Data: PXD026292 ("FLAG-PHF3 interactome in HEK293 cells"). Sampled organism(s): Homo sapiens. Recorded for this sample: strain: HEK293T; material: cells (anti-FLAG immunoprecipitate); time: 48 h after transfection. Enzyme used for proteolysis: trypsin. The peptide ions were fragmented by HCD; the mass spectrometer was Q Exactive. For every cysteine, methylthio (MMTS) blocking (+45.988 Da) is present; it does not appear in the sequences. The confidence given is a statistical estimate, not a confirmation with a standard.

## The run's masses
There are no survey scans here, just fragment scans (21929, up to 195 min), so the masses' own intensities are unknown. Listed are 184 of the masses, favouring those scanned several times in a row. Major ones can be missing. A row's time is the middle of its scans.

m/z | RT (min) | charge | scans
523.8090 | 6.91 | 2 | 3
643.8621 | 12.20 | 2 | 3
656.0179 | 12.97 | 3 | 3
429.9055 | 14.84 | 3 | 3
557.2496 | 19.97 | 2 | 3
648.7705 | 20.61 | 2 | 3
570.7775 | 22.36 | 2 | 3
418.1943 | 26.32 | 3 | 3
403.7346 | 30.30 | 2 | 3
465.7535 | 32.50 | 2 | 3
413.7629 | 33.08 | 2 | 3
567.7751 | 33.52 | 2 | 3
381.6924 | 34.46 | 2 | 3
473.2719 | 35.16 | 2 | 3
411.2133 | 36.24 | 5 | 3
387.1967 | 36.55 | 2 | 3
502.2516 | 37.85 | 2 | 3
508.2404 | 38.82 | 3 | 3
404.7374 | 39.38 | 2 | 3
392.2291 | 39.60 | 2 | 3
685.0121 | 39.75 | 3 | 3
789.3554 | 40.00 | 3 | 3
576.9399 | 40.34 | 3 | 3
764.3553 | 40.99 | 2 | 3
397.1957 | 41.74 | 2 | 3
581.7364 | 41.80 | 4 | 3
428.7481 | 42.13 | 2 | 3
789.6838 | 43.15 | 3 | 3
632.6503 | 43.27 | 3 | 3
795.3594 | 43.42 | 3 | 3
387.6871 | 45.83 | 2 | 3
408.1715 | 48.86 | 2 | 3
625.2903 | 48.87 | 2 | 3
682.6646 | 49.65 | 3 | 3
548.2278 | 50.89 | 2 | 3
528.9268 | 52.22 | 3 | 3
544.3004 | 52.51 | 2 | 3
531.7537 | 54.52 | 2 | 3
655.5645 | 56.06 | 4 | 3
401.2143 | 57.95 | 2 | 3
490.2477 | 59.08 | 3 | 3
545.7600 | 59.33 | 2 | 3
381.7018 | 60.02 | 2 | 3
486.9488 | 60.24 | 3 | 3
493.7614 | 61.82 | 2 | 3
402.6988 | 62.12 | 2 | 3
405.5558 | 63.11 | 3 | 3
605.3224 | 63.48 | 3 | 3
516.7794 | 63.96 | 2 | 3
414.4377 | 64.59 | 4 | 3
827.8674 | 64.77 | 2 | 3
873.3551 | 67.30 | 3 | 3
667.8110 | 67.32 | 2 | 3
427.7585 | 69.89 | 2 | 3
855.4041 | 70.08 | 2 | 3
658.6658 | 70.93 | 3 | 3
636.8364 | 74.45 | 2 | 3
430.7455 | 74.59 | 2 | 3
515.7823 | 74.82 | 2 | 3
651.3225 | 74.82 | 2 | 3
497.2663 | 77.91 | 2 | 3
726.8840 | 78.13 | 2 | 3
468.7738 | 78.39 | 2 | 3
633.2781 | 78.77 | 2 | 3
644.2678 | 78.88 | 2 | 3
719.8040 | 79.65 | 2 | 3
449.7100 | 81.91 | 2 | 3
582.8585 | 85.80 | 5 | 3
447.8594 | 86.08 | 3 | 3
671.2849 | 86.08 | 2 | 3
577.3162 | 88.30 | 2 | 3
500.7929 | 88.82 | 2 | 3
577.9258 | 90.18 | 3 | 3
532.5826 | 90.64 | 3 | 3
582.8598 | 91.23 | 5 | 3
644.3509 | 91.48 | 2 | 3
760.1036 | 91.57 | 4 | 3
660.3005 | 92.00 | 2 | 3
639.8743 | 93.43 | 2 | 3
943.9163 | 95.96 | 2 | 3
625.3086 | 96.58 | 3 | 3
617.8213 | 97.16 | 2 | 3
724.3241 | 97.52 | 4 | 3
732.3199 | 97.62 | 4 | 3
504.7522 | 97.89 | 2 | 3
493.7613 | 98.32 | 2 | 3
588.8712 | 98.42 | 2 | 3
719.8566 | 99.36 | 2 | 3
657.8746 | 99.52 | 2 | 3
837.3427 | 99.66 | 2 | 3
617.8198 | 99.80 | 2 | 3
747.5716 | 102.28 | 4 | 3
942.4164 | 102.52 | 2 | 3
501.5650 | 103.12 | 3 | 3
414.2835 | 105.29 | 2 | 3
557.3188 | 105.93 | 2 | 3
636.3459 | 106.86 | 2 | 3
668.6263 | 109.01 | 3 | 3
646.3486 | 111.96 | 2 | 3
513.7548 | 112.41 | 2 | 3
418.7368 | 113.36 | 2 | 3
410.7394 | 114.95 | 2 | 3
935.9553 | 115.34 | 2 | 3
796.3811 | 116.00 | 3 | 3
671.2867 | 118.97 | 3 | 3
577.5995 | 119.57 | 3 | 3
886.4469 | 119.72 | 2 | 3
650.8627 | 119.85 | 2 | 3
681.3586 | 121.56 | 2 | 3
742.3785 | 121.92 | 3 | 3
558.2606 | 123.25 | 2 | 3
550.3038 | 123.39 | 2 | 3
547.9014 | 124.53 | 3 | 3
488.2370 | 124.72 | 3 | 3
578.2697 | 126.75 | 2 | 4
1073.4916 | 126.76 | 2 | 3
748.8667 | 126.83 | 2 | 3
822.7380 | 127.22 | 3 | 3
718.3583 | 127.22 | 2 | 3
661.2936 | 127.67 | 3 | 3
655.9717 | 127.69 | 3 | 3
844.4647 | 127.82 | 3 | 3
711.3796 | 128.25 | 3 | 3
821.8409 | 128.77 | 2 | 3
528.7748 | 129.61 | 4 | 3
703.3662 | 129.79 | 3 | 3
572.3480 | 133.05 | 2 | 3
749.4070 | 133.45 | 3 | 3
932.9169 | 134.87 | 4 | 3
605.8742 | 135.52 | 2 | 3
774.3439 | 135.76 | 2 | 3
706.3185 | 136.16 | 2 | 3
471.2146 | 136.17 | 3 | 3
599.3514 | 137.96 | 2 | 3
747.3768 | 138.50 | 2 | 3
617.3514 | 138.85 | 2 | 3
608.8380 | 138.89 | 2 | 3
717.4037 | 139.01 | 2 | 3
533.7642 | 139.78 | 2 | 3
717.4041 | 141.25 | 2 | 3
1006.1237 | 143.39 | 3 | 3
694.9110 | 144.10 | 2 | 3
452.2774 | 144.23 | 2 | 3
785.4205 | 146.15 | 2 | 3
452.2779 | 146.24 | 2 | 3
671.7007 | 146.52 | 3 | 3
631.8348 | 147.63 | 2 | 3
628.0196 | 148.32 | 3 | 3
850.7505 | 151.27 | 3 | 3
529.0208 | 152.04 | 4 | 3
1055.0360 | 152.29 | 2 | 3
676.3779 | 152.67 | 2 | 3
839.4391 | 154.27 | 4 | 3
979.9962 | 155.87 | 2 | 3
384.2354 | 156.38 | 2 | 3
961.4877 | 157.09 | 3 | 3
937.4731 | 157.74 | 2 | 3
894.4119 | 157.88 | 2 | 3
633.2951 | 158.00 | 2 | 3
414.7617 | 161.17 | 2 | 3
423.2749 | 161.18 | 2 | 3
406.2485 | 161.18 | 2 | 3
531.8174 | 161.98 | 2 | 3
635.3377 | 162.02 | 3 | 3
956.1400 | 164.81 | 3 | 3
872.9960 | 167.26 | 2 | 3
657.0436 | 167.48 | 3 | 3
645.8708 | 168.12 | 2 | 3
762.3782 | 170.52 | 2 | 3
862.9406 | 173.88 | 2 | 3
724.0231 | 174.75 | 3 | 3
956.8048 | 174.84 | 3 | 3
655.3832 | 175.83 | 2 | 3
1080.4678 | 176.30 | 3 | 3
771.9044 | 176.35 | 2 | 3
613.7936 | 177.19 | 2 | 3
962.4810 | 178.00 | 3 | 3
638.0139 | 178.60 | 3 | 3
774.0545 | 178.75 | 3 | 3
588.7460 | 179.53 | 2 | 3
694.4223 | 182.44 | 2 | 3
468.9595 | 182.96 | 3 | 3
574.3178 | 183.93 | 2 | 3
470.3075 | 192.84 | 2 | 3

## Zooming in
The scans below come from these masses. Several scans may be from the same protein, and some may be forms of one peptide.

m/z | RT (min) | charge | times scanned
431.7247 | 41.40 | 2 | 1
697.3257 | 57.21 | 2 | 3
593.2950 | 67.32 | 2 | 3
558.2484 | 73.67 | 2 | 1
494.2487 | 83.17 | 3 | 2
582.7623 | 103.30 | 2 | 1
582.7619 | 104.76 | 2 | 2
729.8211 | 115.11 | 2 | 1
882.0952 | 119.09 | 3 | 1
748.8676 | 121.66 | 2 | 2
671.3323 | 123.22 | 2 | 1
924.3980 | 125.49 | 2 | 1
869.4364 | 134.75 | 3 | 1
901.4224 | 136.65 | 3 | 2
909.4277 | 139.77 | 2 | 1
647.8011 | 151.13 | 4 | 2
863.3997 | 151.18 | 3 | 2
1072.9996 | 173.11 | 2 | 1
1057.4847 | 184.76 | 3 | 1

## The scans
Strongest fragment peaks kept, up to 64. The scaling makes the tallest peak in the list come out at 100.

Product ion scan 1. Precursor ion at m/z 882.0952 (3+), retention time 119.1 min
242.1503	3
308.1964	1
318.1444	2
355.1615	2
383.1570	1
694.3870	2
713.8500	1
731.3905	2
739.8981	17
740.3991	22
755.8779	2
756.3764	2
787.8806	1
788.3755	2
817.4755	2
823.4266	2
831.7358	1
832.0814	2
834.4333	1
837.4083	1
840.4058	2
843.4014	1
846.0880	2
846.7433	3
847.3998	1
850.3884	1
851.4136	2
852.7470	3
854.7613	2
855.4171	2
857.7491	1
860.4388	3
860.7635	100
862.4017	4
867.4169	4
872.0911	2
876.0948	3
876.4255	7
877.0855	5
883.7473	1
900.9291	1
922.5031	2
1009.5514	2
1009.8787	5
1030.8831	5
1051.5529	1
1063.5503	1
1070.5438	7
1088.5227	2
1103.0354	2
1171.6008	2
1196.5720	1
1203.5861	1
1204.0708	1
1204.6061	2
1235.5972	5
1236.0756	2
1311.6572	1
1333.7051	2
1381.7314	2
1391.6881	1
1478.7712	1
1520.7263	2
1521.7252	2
What each peak is: y6 at 694.3870 | y7 +E at 823.4266 | y8 +V at 922.5031 | y14++ at 787.8806 | y16++ +PE at 900.9291 | b10 at 1070.5438 | b23++ at 1235.5972 | y14-CH4SO++ at 755.8779 | y15-H2O++ at 843.4014 | y20-NH3++ at 1103.0354 | b3-H2O at 318.1444 | parent-CH4SO+++ at 860.7635 | parent-H2O+++ at 876.0948 | parent-NH3+++ at 876.4255 | y14-CH4SO++ 13C at 756.3764 | y14++ 13C at 788.3755
First choice: STFSPAPRPEM[Oxidation]PGTVEVESTFLAR plus a sodium ion in place of a proton (+21.982 Da), site not determined [very low, 30%]; STFSPAPRPEMP[Oxidation]GTVEVESTFLAR, carrying a sodium ion in place of a proton (+21.982 Da) at an undetermined site [very low, 5%]
The site of the modification is ambiguous.
Source protein: PHD finger protein 3 (PHF3, Q92576), if the peptide is right

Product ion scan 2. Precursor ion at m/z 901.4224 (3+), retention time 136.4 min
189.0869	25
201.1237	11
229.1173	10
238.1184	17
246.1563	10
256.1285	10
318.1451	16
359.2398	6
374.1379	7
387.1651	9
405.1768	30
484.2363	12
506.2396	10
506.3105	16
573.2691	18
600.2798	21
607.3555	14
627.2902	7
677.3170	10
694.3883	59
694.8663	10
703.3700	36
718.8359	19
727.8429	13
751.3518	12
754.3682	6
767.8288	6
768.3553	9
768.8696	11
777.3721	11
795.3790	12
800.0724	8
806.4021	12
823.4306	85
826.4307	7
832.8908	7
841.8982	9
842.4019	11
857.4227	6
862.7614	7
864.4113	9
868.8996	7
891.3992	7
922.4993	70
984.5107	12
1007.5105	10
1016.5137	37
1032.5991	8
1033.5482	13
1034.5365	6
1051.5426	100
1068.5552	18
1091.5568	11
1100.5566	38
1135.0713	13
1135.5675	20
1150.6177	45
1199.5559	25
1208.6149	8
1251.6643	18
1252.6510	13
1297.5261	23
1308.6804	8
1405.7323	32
What each peak is: y2 +AR at 246.1563 | y3 +L at 359.2398 | y4 +F at 506.3105 | y5 +T at 607.3555 | y6 +S at 694.3883 | y7 +E at 823.4306 | y8 +V at 922.4993 | y9 +E at 1051.5426 | y10 +V at 1150.6177 | y11 +T at 1251.6643 | y12 +G at 1308.6804 | y13 +P at 1405.7323 | y13++ at 703.3700 | y18++ at 1016.5137 | y20++ +PA at 1100.5566 | b2 +ST at 189.0869 | b11 at 1297.5261 | y7-NH3 at 806.4021 | y15-NH3++ at 832.8908 | y18-CH4SO++ at 984.5107 | y18-H2O++ at 1007.5105 | y20-CH4SO++ at 1068.5552 | y20-H2O++ at 1091.5568 | y21-H3PO4++ at 1135.0713 | b3-H2O at 318.1451 | b4-H3PO4 at 405.1768 | b6-H3PO4 at 573.2691 | b11-H3PO4 at 1199.5559 | b11-H3PO4++ at 600.2798 | b13-H3PO4++ at 677.3170 | b14-H3PO4++ at 727.8429 | b14-H2O++ at 767.8288 | b15-H3PO4++ at 777.3721 | b16-H3PO4++ at 841.8982 | int. TV at 201.1237 | int. VE at 229.1173 | int. PGT-H2O at 238.1184 | int. PGT at 256.1285 | int. PEM[Oxidation] at 374.1379 | int. PRPEM[Oxidation] at 627.2902 | b16-H3PO4++ 13C at 842.4019 | y21-H3PO4++ 13C at 1135.5675
First choice: STFS[Phospho]PAPRPEM[Oxidation]PGTVEVESTFLAR [high, 90%]
Source protein: PHD finger protein 3 (PHF3, Q92576)

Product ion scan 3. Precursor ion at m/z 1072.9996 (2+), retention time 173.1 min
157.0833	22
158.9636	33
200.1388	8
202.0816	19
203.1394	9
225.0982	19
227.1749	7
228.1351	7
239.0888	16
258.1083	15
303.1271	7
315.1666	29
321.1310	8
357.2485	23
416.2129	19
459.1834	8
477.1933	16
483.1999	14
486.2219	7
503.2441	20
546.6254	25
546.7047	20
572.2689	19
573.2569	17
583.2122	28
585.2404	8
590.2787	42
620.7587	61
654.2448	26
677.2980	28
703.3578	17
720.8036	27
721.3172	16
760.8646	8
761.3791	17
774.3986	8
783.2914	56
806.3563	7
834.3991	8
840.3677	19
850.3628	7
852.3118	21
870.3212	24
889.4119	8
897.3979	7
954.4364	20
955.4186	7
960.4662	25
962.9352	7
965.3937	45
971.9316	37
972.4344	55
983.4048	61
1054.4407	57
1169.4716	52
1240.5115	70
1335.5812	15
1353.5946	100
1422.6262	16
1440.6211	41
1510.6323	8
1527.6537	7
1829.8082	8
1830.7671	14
What each peak is: y2 +LA at 203.1394 | b2 +HS at 225.0982 | b5 +DNE at 583.2122 | b6 +A at 654.2448 | b7 +E at 783.2914 | b8 +S at 870.3212 | b9 +I at 983.4048 | b10 +A at 1054.4407 | b11 +D at 1169.4716 | b11++ at 585.2404 | b12 +A at 1240.5115 | b12++ at 620.7587 | b13 +L at 1353.5946 | b13++ at 677.2980 | b14 +S at 1440.6211 | b15 +S at 1527.6537 | b19++ at 971.9316 | y8-H2O at 774.3986 | b8-H2O at 852.3118 | b9-H2O at 965.3937 | b13-H2O at 1335.5812 | b14-H2O at 1422.6262 | b15-NH3 at 1510.6323 | b19-H2O++ at 962.9352 | int. NI-CO at 200.1388 | int. SN at 202.0816 | int. IL at 227.1749 | int. NI at 228.1351 | int. ADA at 258.1083 | int. SNI at 315.1666 | int. TSNI at 416.2129 | b19++ 13C at 972.4344
First choice: HSDNEAESIADALSSTSNILA [very high, 99%]
Source protein: PHD finger protein 3 (PHF3, Q92576)

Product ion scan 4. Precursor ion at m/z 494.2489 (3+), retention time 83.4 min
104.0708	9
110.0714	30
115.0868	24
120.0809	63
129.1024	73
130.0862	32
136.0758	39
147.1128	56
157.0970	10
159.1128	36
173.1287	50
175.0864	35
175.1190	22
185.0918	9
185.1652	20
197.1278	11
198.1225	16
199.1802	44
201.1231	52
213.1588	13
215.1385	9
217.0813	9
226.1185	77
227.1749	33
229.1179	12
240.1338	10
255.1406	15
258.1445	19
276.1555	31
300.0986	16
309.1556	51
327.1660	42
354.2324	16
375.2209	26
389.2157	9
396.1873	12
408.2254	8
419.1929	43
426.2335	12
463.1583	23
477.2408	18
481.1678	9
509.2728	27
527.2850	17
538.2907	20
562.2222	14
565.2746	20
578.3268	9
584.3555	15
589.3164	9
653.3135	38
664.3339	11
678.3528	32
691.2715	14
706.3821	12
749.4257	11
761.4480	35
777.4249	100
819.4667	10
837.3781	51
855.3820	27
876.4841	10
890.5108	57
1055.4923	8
What each peak is: y1 +K at 147.1128 | y2 +E at 276.1555 | y3 +V at 375.2209 | y4 +Y at 538.2907 | y5 +D at 653.3135 | y5++ at 327.1660 | y6 +W[Oxidation] at 855.3820 | y8 +TV at 1055.4923 | b2 +IS at 201.1231 | b4 +PQ at 426.2335 | b5 +T at 527.2850 | y1-H2O at 129.1024 | y1-NH3 at 130.0862 | y2-H2O at 258.1445 | y6-H2O at 837.3781 | y6-H2O++ at 419.1929 | b4-H2O at 408.2254 | b5-H2O at 509.2728 | a2 at 173.1287 | int. W[Oxidation]DY at 481.1678 | imm(Y) at 136.0758
First choice: ISPQTVW[Oxidation]DYVEK [high, 90%]
Source protein: PHD finger protein 3 (PHF3, Q92576)

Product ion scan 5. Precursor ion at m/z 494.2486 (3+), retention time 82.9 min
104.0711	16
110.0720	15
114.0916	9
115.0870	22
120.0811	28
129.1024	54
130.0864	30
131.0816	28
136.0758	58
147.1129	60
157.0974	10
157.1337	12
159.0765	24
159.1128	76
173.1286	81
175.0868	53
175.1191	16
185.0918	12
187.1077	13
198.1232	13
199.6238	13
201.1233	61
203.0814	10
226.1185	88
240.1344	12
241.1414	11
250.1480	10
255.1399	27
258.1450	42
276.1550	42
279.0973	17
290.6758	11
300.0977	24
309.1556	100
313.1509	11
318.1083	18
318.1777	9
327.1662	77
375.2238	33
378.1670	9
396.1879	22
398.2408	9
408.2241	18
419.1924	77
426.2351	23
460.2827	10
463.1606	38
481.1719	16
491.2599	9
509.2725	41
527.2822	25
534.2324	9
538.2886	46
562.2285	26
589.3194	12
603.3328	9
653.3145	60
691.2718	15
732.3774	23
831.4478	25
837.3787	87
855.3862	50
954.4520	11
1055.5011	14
The same precursor as scan 4. Shared peaks include scan 4's b5, y1, y2, y3, y4, y5, y6 and y8.
What each peak is: y1 +K at 147.1129 | y2 +E at 276.1550 | y3 +V at 375.2238 | y4 +Y at 538.2886 | y5 +D at 653.3145 | y6 +W[Oxidation] at 855.3862 | y7 +V at 954.4520 | y8 +T at 1055.5011 | b2 +IS at 201.1233 | b4 +PQ at 426.2351 | b5 +T at 527.2822 | y1-H2O at 129.1024 | y1-NH3 at 130.0864 | y2-H2O at 258.1450 | y6-H2O at 837.3787 | y6-H2O++ at 419.1924 | b4-H2O at 408.2241 | b5-H2O at 509.2725 | a2 at 173.1286 | a4 at 398.2408 | int. SP-CO at 157.0974 | int. SP at 185.0918 | int. PQ-CO at 198.1232 | int. PQ at 226.1185 | int. DY at 279.0973 | int. PQT-H2O at 309.1556 | int. SPQ at 313.1509 | int. W[Oxidation]D at 318.1083 | int. PQT at 327.1662 | int. DYV at 378.1670 | int. W[Oxidation]DY at 481.1719 | imm(Y) at 136.0758
First choice: ISPQTVW[Oxidation]DYVEK [high, 90%]
Source protein: PHD finger protein 3 (PHF3, Q92576)

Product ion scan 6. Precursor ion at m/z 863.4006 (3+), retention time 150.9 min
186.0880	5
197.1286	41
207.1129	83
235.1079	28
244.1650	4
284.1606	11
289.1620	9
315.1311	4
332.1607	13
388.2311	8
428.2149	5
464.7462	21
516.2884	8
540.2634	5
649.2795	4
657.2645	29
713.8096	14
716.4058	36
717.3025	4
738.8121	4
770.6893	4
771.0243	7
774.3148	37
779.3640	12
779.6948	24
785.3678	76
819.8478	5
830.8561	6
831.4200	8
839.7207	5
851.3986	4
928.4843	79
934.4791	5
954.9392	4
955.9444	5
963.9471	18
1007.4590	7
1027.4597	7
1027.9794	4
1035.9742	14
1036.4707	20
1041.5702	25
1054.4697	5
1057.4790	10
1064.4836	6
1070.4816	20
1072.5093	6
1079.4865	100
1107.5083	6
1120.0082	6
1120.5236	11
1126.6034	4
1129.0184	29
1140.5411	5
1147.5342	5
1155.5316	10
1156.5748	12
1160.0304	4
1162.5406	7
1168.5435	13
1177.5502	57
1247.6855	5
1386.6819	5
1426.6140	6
What each peak is: y3 +GGR at 289.1620 | y4 +V at 388.2311 | y5 +Q at 516.2884 | y7 +SI at 716.4058 | y9 +PD at 928.4843 | y9++ at 464.7462 | y10 +L at 1041.5702 | y13 +TED at 1386.6819 | y17++ at 963.9471 | y18++ +S at 1007.4590 | y19++ +G at 1035.9742 | y20++ +S at 1079.4865 | y21++ +V at 1129.0184 | y22++ +P at 1177.5502 | y22+++ at 785.3678 | y23+++ +Y at 839.7207 | b2 +AY at 235.1079 | b3 +P at 332.1607 | y17-H2O++ at 954.9392 | y19-NH3++ at 1027.4597 | y20-H2O++ at 1070.4816 | y21-H2O++ at 1120.0082 | y22-H2O++ at 1168.5435 | a2 at 207.1129 | int. PV at 197.1286 | int. PVS at 284.1606 | int. PVSGS at 428.2149 | y19++ 13C at 1036.4707
First choice: AYPVSGSPEYLTEDLPDSIQVGGR and a calcium ion in place of two protons (+37.947 Da), position not fixed by the fragments [high, 90%]
Source protein: PHD finger protein 3 (PHF3, Q92576)

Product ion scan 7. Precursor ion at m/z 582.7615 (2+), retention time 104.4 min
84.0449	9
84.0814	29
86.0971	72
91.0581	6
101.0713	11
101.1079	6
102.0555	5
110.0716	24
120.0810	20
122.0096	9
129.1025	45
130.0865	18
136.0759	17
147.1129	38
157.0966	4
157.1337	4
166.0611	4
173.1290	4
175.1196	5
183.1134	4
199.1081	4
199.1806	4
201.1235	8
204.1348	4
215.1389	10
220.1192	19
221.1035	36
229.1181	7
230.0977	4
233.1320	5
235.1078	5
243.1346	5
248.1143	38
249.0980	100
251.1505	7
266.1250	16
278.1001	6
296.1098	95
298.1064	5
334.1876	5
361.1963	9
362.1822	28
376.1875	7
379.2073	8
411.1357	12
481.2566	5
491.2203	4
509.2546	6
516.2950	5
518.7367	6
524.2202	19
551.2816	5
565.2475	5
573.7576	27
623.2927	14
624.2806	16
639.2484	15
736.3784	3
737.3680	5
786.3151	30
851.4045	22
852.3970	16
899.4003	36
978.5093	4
What each peak is: y1 +K at 147.1129 | y2 +C at 296.1098 | y3 +N[Deamidated] at 411.1357 | y4 +L at 524.2202 | y5 +D at 639.2484 | y6 +F at 786.3151 | y7 +L at 899.4003 | y8++ +H at 518.7367 | b2 +QH at 266.1250 | b3 +L at 379.2073 | y1-H2O at 129.1025 | y1-NH3 at 130.0865 | y2-H2O at 278.1001 | b2-H2O at 248.1143 | b2-NH3 at 249.0980 | b3-H2O at 361.1963 | b3-NH3 at 362.1822 | b4-NH3 at 509.2546 | b5-H2O at 623.2927 | b5-NH3 at 624.2806 | b6-H2O at 736.3784 | b6-NH3 at 737.3680 | b7-H2O at 851.4045 | b7-NH3 at 852.3970 | a1 at 101.0713 | parent-H2O++ at 573.7576 | int. DL-CO at 201.1235 | int. DL at 229.1181 | int. HL at 251.1505 | int. LFD at 376.1875 | imm(Q-NH3) at 84.0449 | imm(K-NH3) at 84.0814 | imm(L/I) at 86.0971 | imm(K) at 101.1079 | imm(H) at 110.0716 | imm(F) at 120.0810
First choice: QHLFDLN[Deamidated]CK [very high, 99%]
Source protein: PHD finger protein 3 (PHF3, Q92576)

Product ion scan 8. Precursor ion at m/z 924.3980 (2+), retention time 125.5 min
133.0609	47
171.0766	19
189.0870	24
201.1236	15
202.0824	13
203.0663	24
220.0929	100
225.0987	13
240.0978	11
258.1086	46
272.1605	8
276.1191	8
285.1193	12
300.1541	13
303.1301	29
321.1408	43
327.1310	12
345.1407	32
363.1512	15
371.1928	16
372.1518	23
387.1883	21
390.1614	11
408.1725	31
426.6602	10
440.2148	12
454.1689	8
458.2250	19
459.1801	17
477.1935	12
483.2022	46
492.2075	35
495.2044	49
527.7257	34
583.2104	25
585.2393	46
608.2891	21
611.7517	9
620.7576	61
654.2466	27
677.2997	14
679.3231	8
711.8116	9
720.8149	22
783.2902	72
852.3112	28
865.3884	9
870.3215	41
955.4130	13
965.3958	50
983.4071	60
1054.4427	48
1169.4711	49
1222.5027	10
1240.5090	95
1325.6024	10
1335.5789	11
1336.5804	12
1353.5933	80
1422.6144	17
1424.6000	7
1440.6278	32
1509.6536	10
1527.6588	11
Relative to scan 3, this peptide measures about 297.20 Da lighter. Recurring here: scan 3's b11, b11++, b12, b12++, b13, b13++, b14 and b15.
What each peak is: y1 +N at 133.0609 | y2 +S at 220.0929 | y3 +T at 321.1408 | y4 +S at 408.1725 | y5 +S at 495.2044 | y6 +L at 608.2891 | y7 +A at 679.3231 | y9 +AD at 865.3884 | b2 +HS at 225.0987 | b4 +DN at 454.1689 | b5 +E at 583.2104 | b6 +A at 654.2466 | b7 +E at 783.2902 | b8 +S at 870.3215 | b9 +I at 983.4071 | b9++ at 492.2075 | b10 +A at 1054.4427 | b10++ at 527.7257 | b11 +D at 1169.4711 | b11++ at 585.2393 | b12 +A at 1240.5090 | b12++ at 620.7576 | b13 +L at 1353.5933 | b13++ at 677.2997 | b14 +S at 1440.6278 | b14++ at 720.8149 | b15 +S at 1527.6588 | y2-H2O at 202.0824 | y2-NH3 at 203.0663 | y3-H2O at 303.1301 | y4-H2O at 390.1614 | y5-H2O at 477.1935 | b8-H2O at 852.3112 | b9-H2O at 965.3958 | b9-H2O++ at 483.2022 | b12-H2O at 1222.5027 | b12-H2O++ at 611.7517 | b13-H2O at 1335.5789 | b14-H2O at 1422.6144 | b14-H2O++ at 711.8116 | b15-H2O at 1509.6536 | a9 at 955.4130 | a13 at 1325.6024 | int. ST-H2O at 171.0766 | int. ST at 189.0870 | int. SI at 201.1236 | int. ADA at 258.1086 | int. SIA at 272.1605 | int. SST at 276.1191 | int. IAD at 300.1541 | int. SSTS at 363.1512 | int. IADA at 371.1928 | int. SIAD at 387.1883 | b13-H2O 13C at 1336.5804
First choice: HSDNEAESIADALSSTSN [very high, 99%]
Source protein: PHD finger protein 3 (PHF3, Q92576)

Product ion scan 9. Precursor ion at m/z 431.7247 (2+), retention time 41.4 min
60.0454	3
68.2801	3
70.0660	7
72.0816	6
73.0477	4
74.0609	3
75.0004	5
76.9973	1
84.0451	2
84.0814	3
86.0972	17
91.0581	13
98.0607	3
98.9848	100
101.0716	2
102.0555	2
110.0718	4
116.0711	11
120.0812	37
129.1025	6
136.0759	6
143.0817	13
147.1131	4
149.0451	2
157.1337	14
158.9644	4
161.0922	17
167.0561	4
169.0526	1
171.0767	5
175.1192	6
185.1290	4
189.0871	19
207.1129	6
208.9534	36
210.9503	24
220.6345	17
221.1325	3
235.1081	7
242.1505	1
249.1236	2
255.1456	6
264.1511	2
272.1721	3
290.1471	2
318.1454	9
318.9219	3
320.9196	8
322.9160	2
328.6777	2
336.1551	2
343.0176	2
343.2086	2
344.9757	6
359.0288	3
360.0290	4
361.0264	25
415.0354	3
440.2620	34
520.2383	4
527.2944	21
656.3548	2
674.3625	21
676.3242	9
What each peak is: y1 +R at 175.1192 | y2 +P at 272.1721 | y3 +A at 343.2086 | y4 +P at 440.2620 | y4++ at 220.6345 | y5 +S at 527.2944 | y5++ at 264.1511 | y6 +F at 674.3625 | b2 +ST at 189.0871 | b3 +F at 336.1551 | b5 +SP at 520.2383 | y2-NH3 at 255.1456 | y6-H2O at 656.3548 | y6-H2O++ at 328.6777 | b2-H2O at 171.0767 | b3-H2O at 318.1454 | a1 at 60.0454 | a2 at 161.0922 | imm(P) at 70.0660 | imm(T) at 74.0609 | imm(F) at 120.0812
First choice: STFSPAPR [very high, 99%]
Source protein: PHD finger protein 3 (PHF3, Q92576)

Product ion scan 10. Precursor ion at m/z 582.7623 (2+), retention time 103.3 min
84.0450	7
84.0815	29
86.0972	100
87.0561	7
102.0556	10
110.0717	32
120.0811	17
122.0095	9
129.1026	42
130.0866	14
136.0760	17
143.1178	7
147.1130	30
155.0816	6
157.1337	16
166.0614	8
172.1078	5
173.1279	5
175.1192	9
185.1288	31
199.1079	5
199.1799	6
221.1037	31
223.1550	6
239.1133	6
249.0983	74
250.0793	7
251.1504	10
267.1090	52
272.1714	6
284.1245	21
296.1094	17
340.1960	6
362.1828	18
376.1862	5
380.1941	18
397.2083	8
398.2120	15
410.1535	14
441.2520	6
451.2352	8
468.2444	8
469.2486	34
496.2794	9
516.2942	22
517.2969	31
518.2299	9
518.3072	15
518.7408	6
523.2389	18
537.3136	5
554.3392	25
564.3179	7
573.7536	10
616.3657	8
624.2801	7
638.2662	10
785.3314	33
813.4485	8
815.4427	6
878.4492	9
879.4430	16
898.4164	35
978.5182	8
What each peak is: y1 +K at 147.1130 | y2 +C at 296.1094 | y3 +N at 410.1535 | y4 +L at 523.2389 | y5 +D at 638.2662 | y6 +F at 785.3314 | y7 +L at 898.4164 | b2 +Q[Deamidated]H at 267.1090 | b3 +L at 380.1941 | y1-H2O at 129.1026 | y1-NH3 at 130.0866 | b2-H2O at 249.0983 | b2-NH3 at 250.0793 | b3-H2O at 362.1828 | b5-H2O at 624.2801 | a1 at 102.0556 | a2 at 239.1133 | parent-H2O++ at 573.7536 | int. HL-CO at 223.1550 | int. HL at 251.1504 | int. LFD at 376.1862 | imm(K-NH3) at 84.0815 | imm(L/I) at 86.0972 | imm(N) at 87.0561 | imm(H) at 110.0717 | imm(F) at 120.0811
First choice: Q[Deamidated]HLFDLNCK [very high, 99%]
Source protein: PHD finger protein 3 (PHF3, Q92576)

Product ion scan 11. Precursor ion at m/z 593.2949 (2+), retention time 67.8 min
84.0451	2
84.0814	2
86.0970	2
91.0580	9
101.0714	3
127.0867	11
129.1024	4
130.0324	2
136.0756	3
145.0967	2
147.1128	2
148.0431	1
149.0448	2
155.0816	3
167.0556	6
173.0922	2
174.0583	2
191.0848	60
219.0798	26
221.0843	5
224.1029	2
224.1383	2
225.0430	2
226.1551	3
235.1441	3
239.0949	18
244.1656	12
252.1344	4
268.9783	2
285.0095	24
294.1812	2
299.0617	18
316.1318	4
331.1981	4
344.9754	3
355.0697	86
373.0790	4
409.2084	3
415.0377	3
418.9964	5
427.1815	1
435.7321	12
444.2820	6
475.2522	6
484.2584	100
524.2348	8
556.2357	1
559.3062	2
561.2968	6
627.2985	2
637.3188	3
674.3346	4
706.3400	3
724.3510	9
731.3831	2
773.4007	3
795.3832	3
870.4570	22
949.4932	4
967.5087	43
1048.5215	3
What each peak is: y1 +K at 147.1128 | y2 +P at 244.1656 | y3 +S at 331.1981 | y4 +L at 444.2820 | y5 +D at 559.3062 | y6 +D at 674.3346 | y7 +V at 773.4007 | y8 +P at 870.4570 | y8++ at 435.7321 | y9 +P at 967.5087 | y9++ at 484.2584 | b2 +M[Oxidation]A at 219.0798 | b3 +P at 316.1318 | y1-H2O at 129.1024 | y2-H2O at 226.1551 | y9-H2O at 949.4932 | y9-H2O++ at 475.2522 | b2-CH4SO at 155.0816 | b3-CH4SO at 252.1344 | a2 at 191.0848 | parent-CH4SO++ at 561.2968 | int. PPV at 294.1812 | int. PPVD at 409.2084 | int. PVDD at 427.1815 | int. PPVDD at 524.2348 | int. PVDDLS at 627.2985 | int. PPVDDL at 637.3188 | imm(K-NH3) at 84.0814 | imm(L/I) at 86.0970
First choice: M[Oxidation]APPVDDLSPK [very high, 99%]
Source protein: PHD finger protein 3 (PHF3, Q92576)

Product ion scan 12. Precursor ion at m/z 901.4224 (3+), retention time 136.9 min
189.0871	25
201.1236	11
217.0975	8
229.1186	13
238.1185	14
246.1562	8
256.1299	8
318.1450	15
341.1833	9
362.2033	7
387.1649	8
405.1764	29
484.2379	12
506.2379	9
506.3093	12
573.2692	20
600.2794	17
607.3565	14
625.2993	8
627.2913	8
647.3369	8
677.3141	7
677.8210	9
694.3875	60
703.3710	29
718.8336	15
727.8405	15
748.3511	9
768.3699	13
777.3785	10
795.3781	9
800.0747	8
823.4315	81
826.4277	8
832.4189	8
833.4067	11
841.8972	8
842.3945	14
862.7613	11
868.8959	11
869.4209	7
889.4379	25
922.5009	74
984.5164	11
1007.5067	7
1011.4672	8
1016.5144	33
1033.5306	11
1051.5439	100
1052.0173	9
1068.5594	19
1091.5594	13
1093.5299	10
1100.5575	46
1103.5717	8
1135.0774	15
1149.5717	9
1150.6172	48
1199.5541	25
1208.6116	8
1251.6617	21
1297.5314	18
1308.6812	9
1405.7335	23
The same precursor as scan 2. The peaks in common include that scan's y9, y10, y11, y12, y13, y13++, y18++ and y20++.
What each peak is: y2 +AR at 246.1562 | y4 +FL at 506.3093 | y5 +T at 607.3565 | y6 +S at 694.3875 | y7 +E at 823.4315 | y8 +V at 922.5009 | y9 +E at 1051.5439 | y10 +V at 1150.6172 | y11 +T at 1251.6617 | y12 +G at 1308.6812 | y13 +P at 1405.7335 | y13++ at 703.3710 | y18++ at 1016.5144 | y20++ +PA at 1100.5575 | b2 +ST at 189.0871 | b11 at 1297.5314 | y9-H2O at 1033.5306 | y14-NH3++ at 768.3699 | y18-CH4SO++ at 984.5164 | y18-H2O++ at 1007.5067 | y20-CH4SO++ at 1068.5594 | y20-H2O++ at 1091.5594 | y21-H3PO4++ at 1135.0774 | y22-H3PO4++ at 1208.6116 | b3-H2O at 318.1450 | b4-H3PO4 at 405.1764 | b6-H3PO4 at 573.2692 | b8-H3PO4 at 826.4277 | b11-H3PO4 at 1199.5541 | b11-H3PO4++ at 600.2794 | b13-H3PO4++ at 677.3141 | b14-H3PO4++ at 727.8405 | b15-H3PO4++ at 777.3785 | b16-H3PO4++ at 841.8972 | int. TV at 201.1236 | int. VE at 229.1186 | int. PGT-H2O at 238.1185 | int. PGT at 256.1299 | int. PGTVE at 484.2379 | int. PRPEM[Oxidation] at 627.2913 | b13-H3PO4++ 13C at 677.8210 | b16-H3PO4++ 13C at 842.3945
First choice: STFS[Phospho]PAPRPEM[Oxidation]PGTVEVESTFLAR [high, 90%]
Source protein: PHD finger protein 3 (PHF3, Q92576)

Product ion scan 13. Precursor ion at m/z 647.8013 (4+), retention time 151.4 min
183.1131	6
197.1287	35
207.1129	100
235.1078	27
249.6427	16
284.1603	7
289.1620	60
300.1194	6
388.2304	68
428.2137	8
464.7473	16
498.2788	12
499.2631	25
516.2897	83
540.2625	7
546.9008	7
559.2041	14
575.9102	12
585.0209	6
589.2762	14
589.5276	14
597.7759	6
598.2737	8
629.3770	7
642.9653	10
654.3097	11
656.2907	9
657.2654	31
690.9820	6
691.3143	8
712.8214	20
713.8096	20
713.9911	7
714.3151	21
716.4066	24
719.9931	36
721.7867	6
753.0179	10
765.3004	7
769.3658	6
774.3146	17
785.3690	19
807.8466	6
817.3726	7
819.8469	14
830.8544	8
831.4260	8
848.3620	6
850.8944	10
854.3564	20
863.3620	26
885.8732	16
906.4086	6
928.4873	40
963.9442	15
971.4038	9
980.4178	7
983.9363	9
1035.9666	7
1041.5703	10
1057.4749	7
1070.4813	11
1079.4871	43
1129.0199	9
The same neutral mass as scan 6, at another charge and at about the same time. A modification may sit on another residue here, which would move the fragments between the two sites. The peaks in common include scan 6's y7, y9, y9++, y10, y17++, y19++, y20++ and y21++.
What each peak is: y3 +GGR at 289.1620 | y4 +V at 388.2304 | y5 +Q at 516.2897 | y6 +I at 629.3770 | y7 +S at 716.4066 | y8 +D at 831.4260 | y9 +P at 928.4873 | y9++ at 464.7473 | y10 +L at 1041.5703 | y11++ +D[Cation:Ca] at 597.7759 | y13++ +TE at 712.8214 | y14++ +L at 769.3658 | y15++ +Y at 850.8944 | y17++ +PE at 963.9442 | y19++ +GS at 1035.9666 | y20++ +S at 1079.4871 | y21++ +V at 1129.0199 | y22++++ +P at 589.2762 | b2 +AY at 235.1078 | y5-NH3 at 499.2631 | y16-H2O++ at 906.4086 | y20-H2O++ at 1070.4813 | a2 at 207.1129 | int. PV at 197.1287 | int. PVS at 284.1603 | int. PDS at 300.1194 | int. PVSGS at 428.2137 | y22++++ 13C at 589.5276 | y11++ 13C at 598.2737
First choice: AYPVSGSPEYLTEDLPDSIQVGGR with a calcium ion in place of two protons (+37.947 Da); the site is not settled [high, 90%]
Source protein: PHD finger protein 3 (PHF3, Q92576)

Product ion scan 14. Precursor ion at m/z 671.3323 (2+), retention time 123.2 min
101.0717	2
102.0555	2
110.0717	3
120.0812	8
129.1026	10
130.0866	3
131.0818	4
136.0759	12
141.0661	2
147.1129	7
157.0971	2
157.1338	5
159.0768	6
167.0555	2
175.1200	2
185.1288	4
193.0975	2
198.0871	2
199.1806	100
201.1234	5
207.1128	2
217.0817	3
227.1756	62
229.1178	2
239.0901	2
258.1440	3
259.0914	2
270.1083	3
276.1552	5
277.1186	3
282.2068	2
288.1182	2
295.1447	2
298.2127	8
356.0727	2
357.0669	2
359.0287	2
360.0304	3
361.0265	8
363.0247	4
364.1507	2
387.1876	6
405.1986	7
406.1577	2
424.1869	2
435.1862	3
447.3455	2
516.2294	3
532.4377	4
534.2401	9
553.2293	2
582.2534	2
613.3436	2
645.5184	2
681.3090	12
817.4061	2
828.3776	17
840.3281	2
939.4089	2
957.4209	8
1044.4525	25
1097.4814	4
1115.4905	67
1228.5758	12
What each peak is: y1 +K at 147.1129 | y2 +E at 276.1552 | y3 +E at 405.1986 | y4 +E at 534.2401 | y5 +F at 681.3090 | y6 +F at 828.3776 | y7 +E at 957.4209 | y8 +S at 1044.4525 | y9 +A at 1115.4905 | y10 +L at 1228.5758 | b2 +IL at 227.1756 | b3 +A at 298.2127 | y1-H2O at 129.1026 | y1-NH3 at 130.0866 | y2-H2O at 258.1440 | y3-H2O at 387.1876 | y4-H2O at 516.2294 | y7-H2O at 939.4089 | y9-H2O at 1097.4814 | a2 at 199.1806 | int. AS-CO at 131.0818 | int. AS-H2O at 141.0661 | int. LA-CO at 157.1338 | int. AS at 159.0768 | int. LA at 185.1288 | int. SE at 217.0817 | int. EE at 259.0914 | int. ASE-H2O at 270.1083 | int. EF at 277.1186 | int. ASE at 288.1182 | int. FF at 295.1447 | int. SEF at 364.1507 | int. EFF at 424.1869 | int. ASEF at 435.1862 | int. EFFE at 553.2293 | imm(E) at 102.0555 | imm(F) at 120.0812
First choice: ILASEFFEEEK [very high, 99%]
Source protein: PHD finger protein 3 (PHF3, Q92576)

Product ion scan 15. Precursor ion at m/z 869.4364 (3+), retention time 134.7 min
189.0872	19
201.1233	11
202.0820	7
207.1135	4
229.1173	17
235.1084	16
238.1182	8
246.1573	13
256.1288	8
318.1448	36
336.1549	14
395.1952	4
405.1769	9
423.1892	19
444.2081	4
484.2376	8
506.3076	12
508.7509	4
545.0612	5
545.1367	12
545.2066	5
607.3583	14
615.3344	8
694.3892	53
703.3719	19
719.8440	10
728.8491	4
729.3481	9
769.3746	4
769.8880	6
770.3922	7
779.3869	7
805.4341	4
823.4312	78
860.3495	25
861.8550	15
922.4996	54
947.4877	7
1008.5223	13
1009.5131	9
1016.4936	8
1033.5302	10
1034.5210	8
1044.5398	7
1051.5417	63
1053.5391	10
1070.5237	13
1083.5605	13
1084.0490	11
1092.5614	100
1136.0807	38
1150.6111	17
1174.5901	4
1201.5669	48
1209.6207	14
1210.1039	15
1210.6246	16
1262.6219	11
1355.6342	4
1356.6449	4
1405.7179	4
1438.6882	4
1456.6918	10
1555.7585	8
Compared with scan 9, the neutral mass is about 1743.85 Da heavier. Recurring here: that scan's b2 and b3. Moved by the same mass, divided by the ion's charge: scan 9's y4++ to 1092.5614 (y20++ here), y5++ to 1136.0807 (y21++ here).
What each peak is: y2 +AR at 246.1573 | y4 +FL at 506.3076 | y5 +T at 607.3583 | y6 +S at 694.3892 | y7 +E at 823.4312 | y8 +V at 922.4996 | y9 +E at 1051.5417 | y10 +V at 1150.6111 | y13 +PGT at 1405.7179 | y13++ at 703.3719 | y18++ at 1008.5223 | y20++ +PA at 1092.5614 | y21++ +S at 1136.0807 | y22++ +F at 1209.6207 | b2 +ST at 189.0872 | b3 +F at 336.1549 | b4 +S at 423.1892 | b10 at 1070.5237 | b11 +M at 1201.5669 | b13 +PG at 1355.6342 | b14 +T at 1456.6918 | b14++ at 728.8491 | b15 +V at 1555.7585 | y9-H2O at 1033.5302 | y9-NH3 at 1034.5210 | y20-H2O++ at 1083.5605 | y20-NH3++ at 1084.0490 | b3-H2O at 318.1448 | b4-H2O at 405.1769 | b14-H2O at 1438.6882 | b14-H2O++ at 719.8440 | b15-H2O++ at 769.3746 | a4 at 395.1952 | int. TV at 201.1233 | int. FS-CO at 207.1135 | int. VE at 229.1173 | int. FS at 235.1084 | int. SPA-H2O at 238.1182 | int. SPA at 256.1288 | int. PGTVE at 484.2376 | b13 13C at 1356.6449
First choice: STFSPAPRPEMPGTVEVESTFLAR [very high, 99%]
Source protein: PHD finger protein 3 (PHF3, Q92576)

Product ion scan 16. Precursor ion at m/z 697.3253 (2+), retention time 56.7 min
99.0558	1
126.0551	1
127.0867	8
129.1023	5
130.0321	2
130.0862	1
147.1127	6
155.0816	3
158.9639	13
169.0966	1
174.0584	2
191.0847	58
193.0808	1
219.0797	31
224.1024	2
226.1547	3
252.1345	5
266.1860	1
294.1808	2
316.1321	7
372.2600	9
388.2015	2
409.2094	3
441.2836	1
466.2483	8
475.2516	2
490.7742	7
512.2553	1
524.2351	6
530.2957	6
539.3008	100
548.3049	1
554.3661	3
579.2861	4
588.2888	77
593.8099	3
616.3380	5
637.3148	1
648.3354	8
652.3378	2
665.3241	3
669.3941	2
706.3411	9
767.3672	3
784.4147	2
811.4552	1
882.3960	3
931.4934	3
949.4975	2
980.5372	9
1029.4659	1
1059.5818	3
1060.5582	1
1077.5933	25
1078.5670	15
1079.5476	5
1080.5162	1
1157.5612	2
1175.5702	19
Against scan 11, this peptide measures about 208.06 Da heavier. Recurring here: that scan's b2, b3 and y1. Moved by the same mass, divided by the ion's charge: that scan's y4 to 652.3378 (y5 here), y5 to 767.3672 (y6 here), y6 to 882.3960 (y7 here), y9 to 1175.5702 (y10 here), y9++ to 588.2888 (y10++ here).
What each peak is: y1 +K at 147.1127 | y3 +PK at 372.2600 | y5 +LS[Phospho] at 652.3378 | y6 +D at 767.3672 | y7 +D at 882.3960 | y10 +PPV at 1175.5702 | y10++ at 588.2888 | b2 +M[Oxidation]A at 219.0797 | b3 +P at 316.1321 | b5 +PV at 512.2553 | y1-H2O at 129.1023 | y1-NH3 at 130.0862 | y4-H3PO4 at 441.2836 | y5-H3PO4 at 554.3661 | y6-H3PO4 at 669.3941 | y7-H3PO4 at 784.4147 | y9-H3PO4 at 980.5372 | y9-H3PO4++ at 490.7742 | y10-H3PO4 at 1077.5933 | y10-H2O at 1157.5612 | y10-H3PO4++ at 539.3008 | y10-H2O++ at 579.2861 | b2-CH4SO at 155.0816 | b3-CH4SO at 252.1345 | a2 at 191.0847 | parent-H3PO4++ at 648.3354 | parent-CH4SO++ at 665.3241 | int. AP at 169.0966 | int. PK at 226.1547 | int. PPV at 294.1808 | int. PPVD at 409.2094 | int. PPVDD at 524.2351 | int. PPVDDL at 637.3148
First choice: M[Oxidation]APPVDDLS[Phospho]PKK [very high, 98%]
Source protein: PHD finger protein 3 (PHF3, Q92576)

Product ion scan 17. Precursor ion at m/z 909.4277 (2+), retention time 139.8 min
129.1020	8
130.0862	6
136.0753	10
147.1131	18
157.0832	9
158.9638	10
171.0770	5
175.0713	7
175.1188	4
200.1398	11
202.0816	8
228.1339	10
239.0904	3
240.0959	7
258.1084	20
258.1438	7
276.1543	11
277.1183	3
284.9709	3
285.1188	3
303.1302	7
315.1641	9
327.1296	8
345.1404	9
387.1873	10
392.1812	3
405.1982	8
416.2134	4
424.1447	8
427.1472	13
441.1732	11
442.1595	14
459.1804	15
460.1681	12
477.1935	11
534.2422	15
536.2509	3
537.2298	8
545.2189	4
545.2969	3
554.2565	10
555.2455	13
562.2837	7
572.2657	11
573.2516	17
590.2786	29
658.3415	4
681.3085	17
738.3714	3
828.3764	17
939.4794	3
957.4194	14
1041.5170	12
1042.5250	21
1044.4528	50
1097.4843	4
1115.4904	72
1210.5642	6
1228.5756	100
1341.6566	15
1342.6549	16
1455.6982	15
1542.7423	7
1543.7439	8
Against scan 14, the neutral mass is about 476.19 Da heavier. Shared peaks include scan 14's y3, y4, y5, y6, y7, y8, y9 and y10.
What each peak is: y1 +K at 147.1131 | y2 +E at 276.1543 | y3 +E at 405.1982 | y4 +E at 534.2422 | y5 +F at 681.3085 | y6 +F at 828.3764 | y7 +E at 957.4194 | y8 +S at 1044.4528 | y9 +A at 1115.4904 | y10 +L at 1228.5756 | y11 +I at 1341.6566 | y12 +N at 1455.6982 | y13 +S at 1542.7423 | b2 +SS at 175.0713 | b5 +TSN at 477.1935 | b6 +I at 590.2786 | y1-H2O at 129.1020 | y1-NH3 at 130.0862 | y2-H2O at 258.1438 | y3-H2O at 387.1873 | y9-H2O at 1097.4843 | y10-H2O at 1210.5642 | b3-H2O at 258.1084 | b4-H2O at 345.1404 | b5-H2O at 459.1804 | b5-NH3 at 460.1681 | b6-H2O at 572.2657 | b6-NH3 at 573.2516 | a6 at 562.2837 | int. NI-CO at 200.1398 | int. SN at 202.0816 | int. NI at 228.1339 | int. EF at 277.1183 | int. TSN-H2O at 285.1188 | int. TSN at 303.1302 | int. SNI at 315.1641 | int. TSNI at 416.2134 | y11 13C at 1342.6549 | y13 13C at 1543.7439
First choice: SSTSNILASEFFEEEK [very high, 99%]
Source protein: PHD finger protein 3 (PHF3, Q92576)

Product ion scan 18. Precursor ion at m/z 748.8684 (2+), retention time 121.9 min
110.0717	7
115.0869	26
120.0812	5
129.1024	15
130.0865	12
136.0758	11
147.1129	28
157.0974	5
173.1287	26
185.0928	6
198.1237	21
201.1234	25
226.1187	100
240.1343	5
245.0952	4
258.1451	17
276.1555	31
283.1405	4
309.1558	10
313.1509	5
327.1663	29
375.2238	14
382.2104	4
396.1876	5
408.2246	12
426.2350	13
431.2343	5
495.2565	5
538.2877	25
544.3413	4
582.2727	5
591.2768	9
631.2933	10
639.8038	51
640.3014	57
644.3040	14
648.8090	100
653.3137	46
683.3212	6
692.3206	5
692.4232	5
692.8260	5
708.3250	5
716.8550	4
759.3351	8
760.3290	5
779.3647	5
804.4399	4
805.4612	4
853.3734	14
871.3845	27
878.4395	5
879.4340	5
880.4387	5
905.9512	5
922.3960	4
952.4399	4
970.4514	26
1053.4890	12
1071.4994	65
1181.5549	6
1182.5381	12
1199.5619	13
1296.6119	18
Relative to scan 4, the neutral mass is about 16.00 Da heavier. Recurring here: that scan's b2, b4, y1, y2, y3, y4 and y5. Shifted by that mass: scan 4's y6 to 871.3845, y8 to 1071.4994.
What each peak is: y1 +K at 147.1129 | y2 +E at 276.1555 | y3 +V at 375.2238 | y4 +Y at 538.2877 | y5 +D at 653.3137 | y6 +W[Dioxidation] at 871.3845 | y7 +V at 970.4514 | y8 +T at 1071.4994 | y9 +Q at 1199.5619 | y10 +P at 1296.6119 | y10++ at 648.8090 | y11++ +S at 692.3206 | b2 +IS at 201.1234 | b4 +PQ at 426.2350 | y1-H2O at 129.1024 | y1-NH3 at 130.0865 | y2-H2O at 258.1451 | y6-H2O at 853.3734 | y7-H2O at 952.4399 | y8-H2O at 1053.4890 | y9-H2O at 1181.5549 | y9-NH3 at 1182.5381 | y9-H2O++ at 591.2768 | y10-H2O++ at 639.8038 | y10-NH3++ at 640.3014 | y11-H2O++ at 683.3212 | b4-H2O at 408.2246 | a2 at 173.1287 | int. SP-CO at 157.0974 | int. SP at 185.0928 | int. PQ-CO at 198.1237 | int. PQ at 226.1187 | int. PQT-H2O at 309.1558 | int. SPQ at 313.1509 | int. PQT at 327.1663 | int. PQTVW[Dioxidation] at 644.3040 | int. PQTVW[Dioxidation]D at 759.3351 | imm(Y) at 136.0758 | y11++ 13C at 692.8260
First choice: ISPQTVW[Dioxidation]DYVEK [high, 90%]
Source protein: PHD finger protein 3 (PHF3, Q92576)

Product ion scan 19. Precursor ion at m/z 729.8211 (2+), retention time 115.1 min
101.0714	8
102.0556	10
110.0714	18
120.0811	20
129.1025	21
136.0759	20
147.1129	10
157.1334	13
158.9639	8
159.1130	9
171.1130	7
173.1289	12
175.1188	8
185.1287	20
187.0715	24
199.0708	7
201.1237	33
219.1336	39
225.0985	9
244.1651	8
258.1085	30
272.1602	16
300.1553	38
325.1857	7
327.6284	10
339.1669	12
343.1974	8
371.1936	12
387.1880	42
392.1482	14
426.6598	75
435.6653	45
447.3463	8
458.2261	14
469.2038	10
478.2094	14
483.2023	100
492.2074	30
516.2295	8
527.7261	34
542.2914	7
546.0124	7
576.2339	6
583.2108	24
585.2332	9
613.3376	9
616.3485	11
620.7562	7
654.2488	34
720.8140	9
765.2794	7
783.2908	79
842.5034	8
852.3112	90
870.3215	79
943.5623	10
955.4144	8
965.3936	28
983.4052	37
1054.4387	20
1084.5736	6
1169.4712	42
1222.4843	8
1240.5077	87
Relative to scan 8, the neutral mass is about 389.15 Da lighter. Recurring here: scan 8's b9, b9++, b10, b10++, b11, b11++, b12 and b12++. Moved by the same mass: scan 8's y6 to 219.1336 (y2 here).
What each peak is: y2 +LS at 219.1336 | b2 +HS at 225.0985 | b5 +DNE at 583.2108 | b6 +A at 654.2488 | b7 +E at 783.2908 | b7++ at 392.1482 | b8 +S at 870.3215 | b8++ at 435.6653 | b9 +I at 983.4052 | b9++ at 492.2074 | b10 +A at 1054.4387 | b10++ at 527.7261 | b11 +D at 1169.4712 | b11++ at 585.2332 | b12 +A at 1240.5077 | b12++ at 620.7562 | y2-H2O at 201.1237 | y3-H2O at 272.1602 | y4-H2O at 387.1880 | y5-H2O at 458.2261 | b7-H2O at 765.2794 | b8-H2O at 852.3112 | b8-H2O++ at 426.6598 | b9-H2O at 965.3936 | b9-H2O++ at 483.2023 | b11-H2O++ at 576.2339 | a9 at 955.4144 | parent-H2O++ at 720.8140 | int. IA-CO at 157.1334 | int. IA at 185.1287 | int. AD at 187.0715 | int. ADA at 258.1085 | int. IAD at 300.1553 | int. IADA at 371.1936 | imm(E) at 102.0556 | imm(H) at 110.0714
First choice: HSDNEAESIADALS [very high, 99%]
Source protein: PHD finger protein 3 (PHF3, Q92576)

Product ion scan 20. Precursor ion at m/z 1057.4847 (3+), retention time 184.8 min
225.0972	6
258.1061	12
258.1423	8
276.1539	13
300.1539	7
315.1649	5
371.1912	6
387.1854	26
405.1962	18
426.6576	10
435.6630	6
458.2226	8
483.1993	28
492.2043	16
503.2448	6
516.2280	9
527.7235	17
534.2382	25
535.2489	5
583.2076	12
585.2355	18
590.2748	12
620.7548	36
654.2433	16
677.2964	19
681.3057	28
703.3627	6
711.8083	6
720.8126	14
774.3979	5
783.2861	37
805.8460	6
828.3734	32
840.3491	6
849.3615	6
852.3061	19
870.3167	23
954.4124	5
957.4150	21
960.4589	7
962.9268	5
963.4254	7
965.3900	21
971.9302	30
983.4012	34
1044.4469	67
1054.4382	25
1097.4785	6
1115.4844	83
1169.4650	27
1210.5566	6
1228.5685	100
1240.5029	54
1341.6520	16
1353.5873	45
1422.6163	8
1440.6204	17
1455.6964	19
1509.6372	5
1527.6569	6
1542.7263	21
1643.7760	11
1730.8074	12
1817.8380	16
Against scan 3, this peptide measures about 1025.45 Da heavier. Shared peaks include that scan's b11++, b12, b12++, b13, b13++, b14, b15 and b19++. Moved by the same mass: that scan's y2 to 1228.5685 (y10 here).
What each peak is: y2 +EK at 276.1539 | y3 +E at 405.1962 | y4 +E at 534.2382 | y5 +F at 681.3057 | y6 +F at 828.3734 | y7 +E at 957.4150 | y8 +S at 1044.4469 | y9 +A at 1115.4844 | y10 +L at 1228.5685 | y11 +I at 1341.6520 | y12 +N at 1455.6964 | y13 +S at 1542.7263 | y14 +T at 1643.7760 | y15 +S at 1730.8074 | y16 +S at 1817.8380 | b2 +HS at 225.0972 | b5 +DNE at 583.2076 | b6 +A at 654.2433 | b7 +E at 783.2861 | b8 +S at 870.3167 | b8++ at 435.6630 | b9 +I at 983.4012 | b9++ at 492.2043 | b10 +A at 1054.4382 | b10++ at 527.7235 | b11 +D at 1169.4650 | b11++ at 585.2355 | b12 +A at 1240.5029 | b12++ at 620.7548 | b13 +L at 1353.5873 | b13++ at 677.2964 | b14 +S at 1440.6204 | b14++ at 720.8126 | b15 +S at 1527.6569 | b19++ at 971.9302 | y2-H2O at 258.1423 | y3-H2O at 387.1854 | y4-H2O at 516.2280 | y9-H2O at 1097.4785 | y10-H2O at 1210.5566 | b8-H2O at 852.3061 | b8-H2O++ at 426.6576 | b9-H2O at 965.3900 | b9-H2O++ at 483.1993 | b14-H2O at 1422.6163 | b14-H2O++ at 711.8083 | b15-H2O at 1509.6372 | b16-H2O++ at 805.8460 | b17-H2O++ at 849.3615 | b19-H2O++ at 962.9268 | b19-NH3++ at 963.4254 | int. ADA at 258.1061 | int. IAD at 300.1539 | int. SNI at 315.1649 | int. IADA at 371.1912
First choice: HSDNEAESIADALSSTSNILASEFFEEEK [very high, 99%]
Source protein: PHD finger protein 3 (PHF3, Q92576)

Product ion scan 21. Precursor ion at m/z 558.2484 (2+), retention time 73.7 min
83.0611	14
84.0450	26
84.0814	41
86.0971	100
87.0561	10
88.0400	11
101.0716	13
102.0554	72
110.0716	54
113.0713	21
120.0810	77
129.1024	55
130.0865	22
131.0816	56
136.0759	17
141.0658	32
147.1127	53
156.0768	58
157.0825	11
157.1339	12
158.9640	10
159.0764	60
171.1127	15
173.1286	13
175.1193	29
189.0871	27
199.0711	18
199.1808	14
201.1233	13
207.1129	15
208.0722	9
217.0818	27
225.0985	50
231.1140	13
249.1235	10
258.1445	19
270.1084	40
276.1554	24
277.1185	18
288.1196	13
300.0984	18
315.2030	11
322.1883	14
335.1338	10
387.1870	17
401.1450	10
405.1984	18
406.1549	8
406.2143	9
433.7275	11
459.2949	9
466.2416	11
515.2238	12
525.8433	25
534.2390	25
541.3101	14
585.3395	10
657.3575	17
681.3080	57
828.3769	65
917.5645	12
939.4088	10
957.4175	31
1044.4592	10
Relative to scan 14, the neutral mass is about 226.17 Da lighter. Recurring here: scan 14's y1, y2, y3, y4, y5, y6, y7 and y8.
What each peak is: y1 +K at 147.1127 | y2 +E at 276.1554 | y3 +E at 405.1984 | y4 +E at 534.2390 | y5 +F at 681.3080 | y6 +F at 828.3769 | y7 +E at 957.4175 | y8 +S at 1044.4592 | b2 +AS at 159.0764 | b3 +E at 288.1196 | y1-H2O at 129.1024 | y1-NH3 at 130.0865 | y2-H2O at 258.1445 | y3-H2O at 387.1870 | y7-H2O at 939.4088 | b2-H2O at 141.0658 | b3-H2O at 270.1084 | a2 at 131.0816 | imm(E-H2O) at 84.0450 | imm(K-NH3) at 84.0814 | imm(E) at 102.0554 | imm(F) at 120.0810
First choice: ASEFFEEEK [very high, 99%]
Source protein: PHD finger protein 3 (PHF3, Q92576)

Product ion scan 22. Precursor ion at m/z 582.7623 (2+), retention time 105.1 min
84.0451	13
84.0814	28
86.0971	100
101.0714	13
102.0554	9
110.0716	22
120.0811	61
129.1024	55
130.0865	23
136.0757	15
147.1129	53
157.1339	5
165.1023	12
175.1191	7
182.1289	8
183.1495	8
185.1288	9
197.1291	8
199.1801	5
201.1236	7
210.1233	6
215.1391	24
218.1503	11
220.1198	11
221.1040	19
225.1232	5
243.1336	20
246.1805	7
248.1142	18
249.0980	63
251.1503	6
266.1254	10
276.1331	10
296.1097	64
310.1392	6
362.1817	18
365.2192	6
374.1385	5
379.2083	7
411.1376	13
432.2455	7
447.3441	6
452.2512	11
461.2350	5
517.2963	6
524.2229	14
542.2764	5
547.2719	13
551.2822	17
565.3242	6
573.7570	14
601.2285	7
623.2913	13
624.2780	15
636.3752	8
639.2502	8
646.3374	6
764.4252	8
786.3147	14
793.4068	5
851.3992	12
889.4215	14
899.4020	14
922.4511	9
Same precursor as scan 7. Recurring here: scan 7's b3, y1, y2, y3, y4, y5, y6 and y7.
What each peak is: y1 +K at 147.1129 | y2 +C at 296.1097 | y3 +N[Deamidated] at 411.1376 | y4 +L at 524.2229 | y5 +D at 639.2502 | y6 +F at 786.3147 | y7 +L at 899.4020 | b2 +QH at 266.1254 | b3 +L at 379.2083 | y1-H2O at 129.1024 | y1-NH3 at 130.0865 | b2-H2O at 248.1142 | b2-NH3 at 249.0980 | b3-NH3 at 362.1817 | b5-H2O at 623.2913 | b5-NH3 at 624.2780 | b7-H2O at 851.3992 | a1 at 101.0714 | parent-H2O++ at 573.7570 | int. HL at 251.1503 | imm(Q-NH3) at 84.0451 | imm(K-NH3) at 84.0814 | imm(L/I) at 86.0971 | imm(H) at 110.0716 | imm(F) at 120.0811
First choice: QHLFDLN[Deamidated]CK [very high, 99%]
Source protein: PHD finger protein 3 (PHF3, Q92576)

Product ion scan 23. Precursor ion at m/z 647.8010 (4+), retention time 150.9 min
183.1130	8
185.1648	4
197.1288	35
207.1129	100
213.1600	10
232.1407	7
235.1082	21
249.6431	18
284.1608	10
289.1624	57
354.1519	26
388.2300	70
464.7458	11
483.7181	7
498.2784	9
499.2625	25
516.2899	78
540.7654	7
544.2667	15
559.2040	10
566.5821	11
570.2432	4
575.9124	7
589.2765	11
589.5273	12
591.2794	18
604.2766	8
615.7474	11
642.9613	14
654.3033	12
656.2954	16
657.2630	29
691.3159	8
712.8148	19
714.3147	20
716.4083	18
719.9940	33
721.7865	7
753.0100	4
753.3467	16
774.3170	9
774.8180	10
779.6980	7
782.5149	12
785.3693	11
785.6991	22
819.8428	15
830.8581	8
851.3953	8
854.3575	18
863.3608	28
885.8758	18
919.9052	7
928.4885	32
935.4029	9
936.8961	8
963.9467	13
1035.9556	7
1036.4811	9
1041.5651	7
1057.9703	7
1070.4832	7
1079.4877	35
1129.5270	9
Same precursor as scan 13. Shared peaks include that scan's y9, y9++, y10, y13++, y17++, y19++, y20++ and y22++++.
What each peak is: y2 +GR at 232.1407 | y3 +G at 289.1624 | y4 +V at 388.2300 | y5 +Q at 516.2899 | y7 +SI at 716.4083 | y9 +PD at 928.4885 | y9++ at 464.7458 | y10 +L at 1041.5651 | y13++ +TED[Cation:Ca] at 712.8148 | y17++ at 963.9467 | y19++ +GS at 1035.9556 | y20++ +S at 1079.4877 | y22++++ +PV at 589.2765 | b2 +AY at 235.1082 | y5-NH3 at 499.2625 | y20-H2O++ at 1070.4832 | a2 at 207.1129 | int. PV at 197.1288 | int. PVS at 284.1608 | y22++++ 13C at 589.5273
First choice: AYPVSGSPEYLTEDLPDSIQVGGR with a calcium ion in place of two protons (+37.947 Da); the site is not settled [high, 90%]
Source protein: PHD finger protein 3 (PHF3, Q92576)

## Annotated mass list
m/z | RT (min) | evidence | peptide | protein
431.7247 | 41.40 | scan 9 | STFSPAPR | PHF3
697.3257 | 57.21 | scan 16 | M[Oxidation]APPVDDLS[Phospho]PKK | PHF3
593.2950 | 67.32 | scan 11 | M[Oxidation]APPVDDLSPK | PHF3
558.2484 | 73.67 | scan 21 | ASEFFEEEK | PHF3
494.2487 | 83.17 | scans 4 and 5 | ISPQTVW[Oxidation]DYVEK | PHF3
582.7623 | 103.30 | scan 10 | Q[Deamidated]HLFDLNCK | PHF3
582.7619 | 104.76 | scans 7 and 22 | QHLFDLN[Deamidated]CK | PHF3
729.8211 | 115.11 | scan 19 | HSDNEAESIADALS | PHF3
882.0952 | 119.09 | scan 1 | STFSPAPRPEM[Oxidation]PGTVEVESTFLAR with a sodium ion in place of a proton (+21.982 Da) (unlocalised) (only a guess) | PHF3, if the peptide is right
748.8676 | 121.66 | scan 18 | ISPQTVW[Dioxidation]DYVEK | PHF3
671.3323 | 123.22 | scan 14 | ILASEFFEEEK | PHF3
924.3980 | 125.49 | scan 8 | HSDNEAESIADALSSTSN | PHF3
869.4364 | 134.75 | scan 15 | STFSPAPRPEMPGTVEVESTFLAR | PHF3
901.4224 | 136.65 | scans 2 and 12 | STFS[Phospho]PAPRPEM[Oxidation]PGTVEVESTFLAR | PHF3
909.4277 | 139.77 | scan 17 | SSTSNILASEFFEEEK | PHF3
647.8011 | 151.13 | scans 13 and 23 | AYPVSGSPEYLTEDLPDSIQVGGR and a calcium ion in place of two protons (+37.947 Da), position not fixed by the fragments | PHF3
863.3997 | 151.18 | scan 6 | AYPVSGSPEYLTEDLPDSIQVGGR plus a calcium ion in place of two protons (+37.947 Da), site not determined | PHF3
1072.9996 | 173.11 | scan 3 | HSDNEAESIADALSSTSNILA | PHF3
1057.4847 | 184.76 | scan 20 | HSDNEAESIADALSSTSNILASEFFEEEK | PHF3

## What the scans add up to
- Scans 2, 3, 4, 5, 6, 7, 8, 9, 10, 11, 12, 13, 14, 15, 16, 17, 18, 19, 20, 21, 22 and 23: 14 peptides of PHD finger protein 3 (PHF3, Q92576). These scans cover residues 1111-1119, 1125-1136, 1147-1175, 1181-1204 and 1225-1260 of its 2039 residues. Scan 1 may belong here too.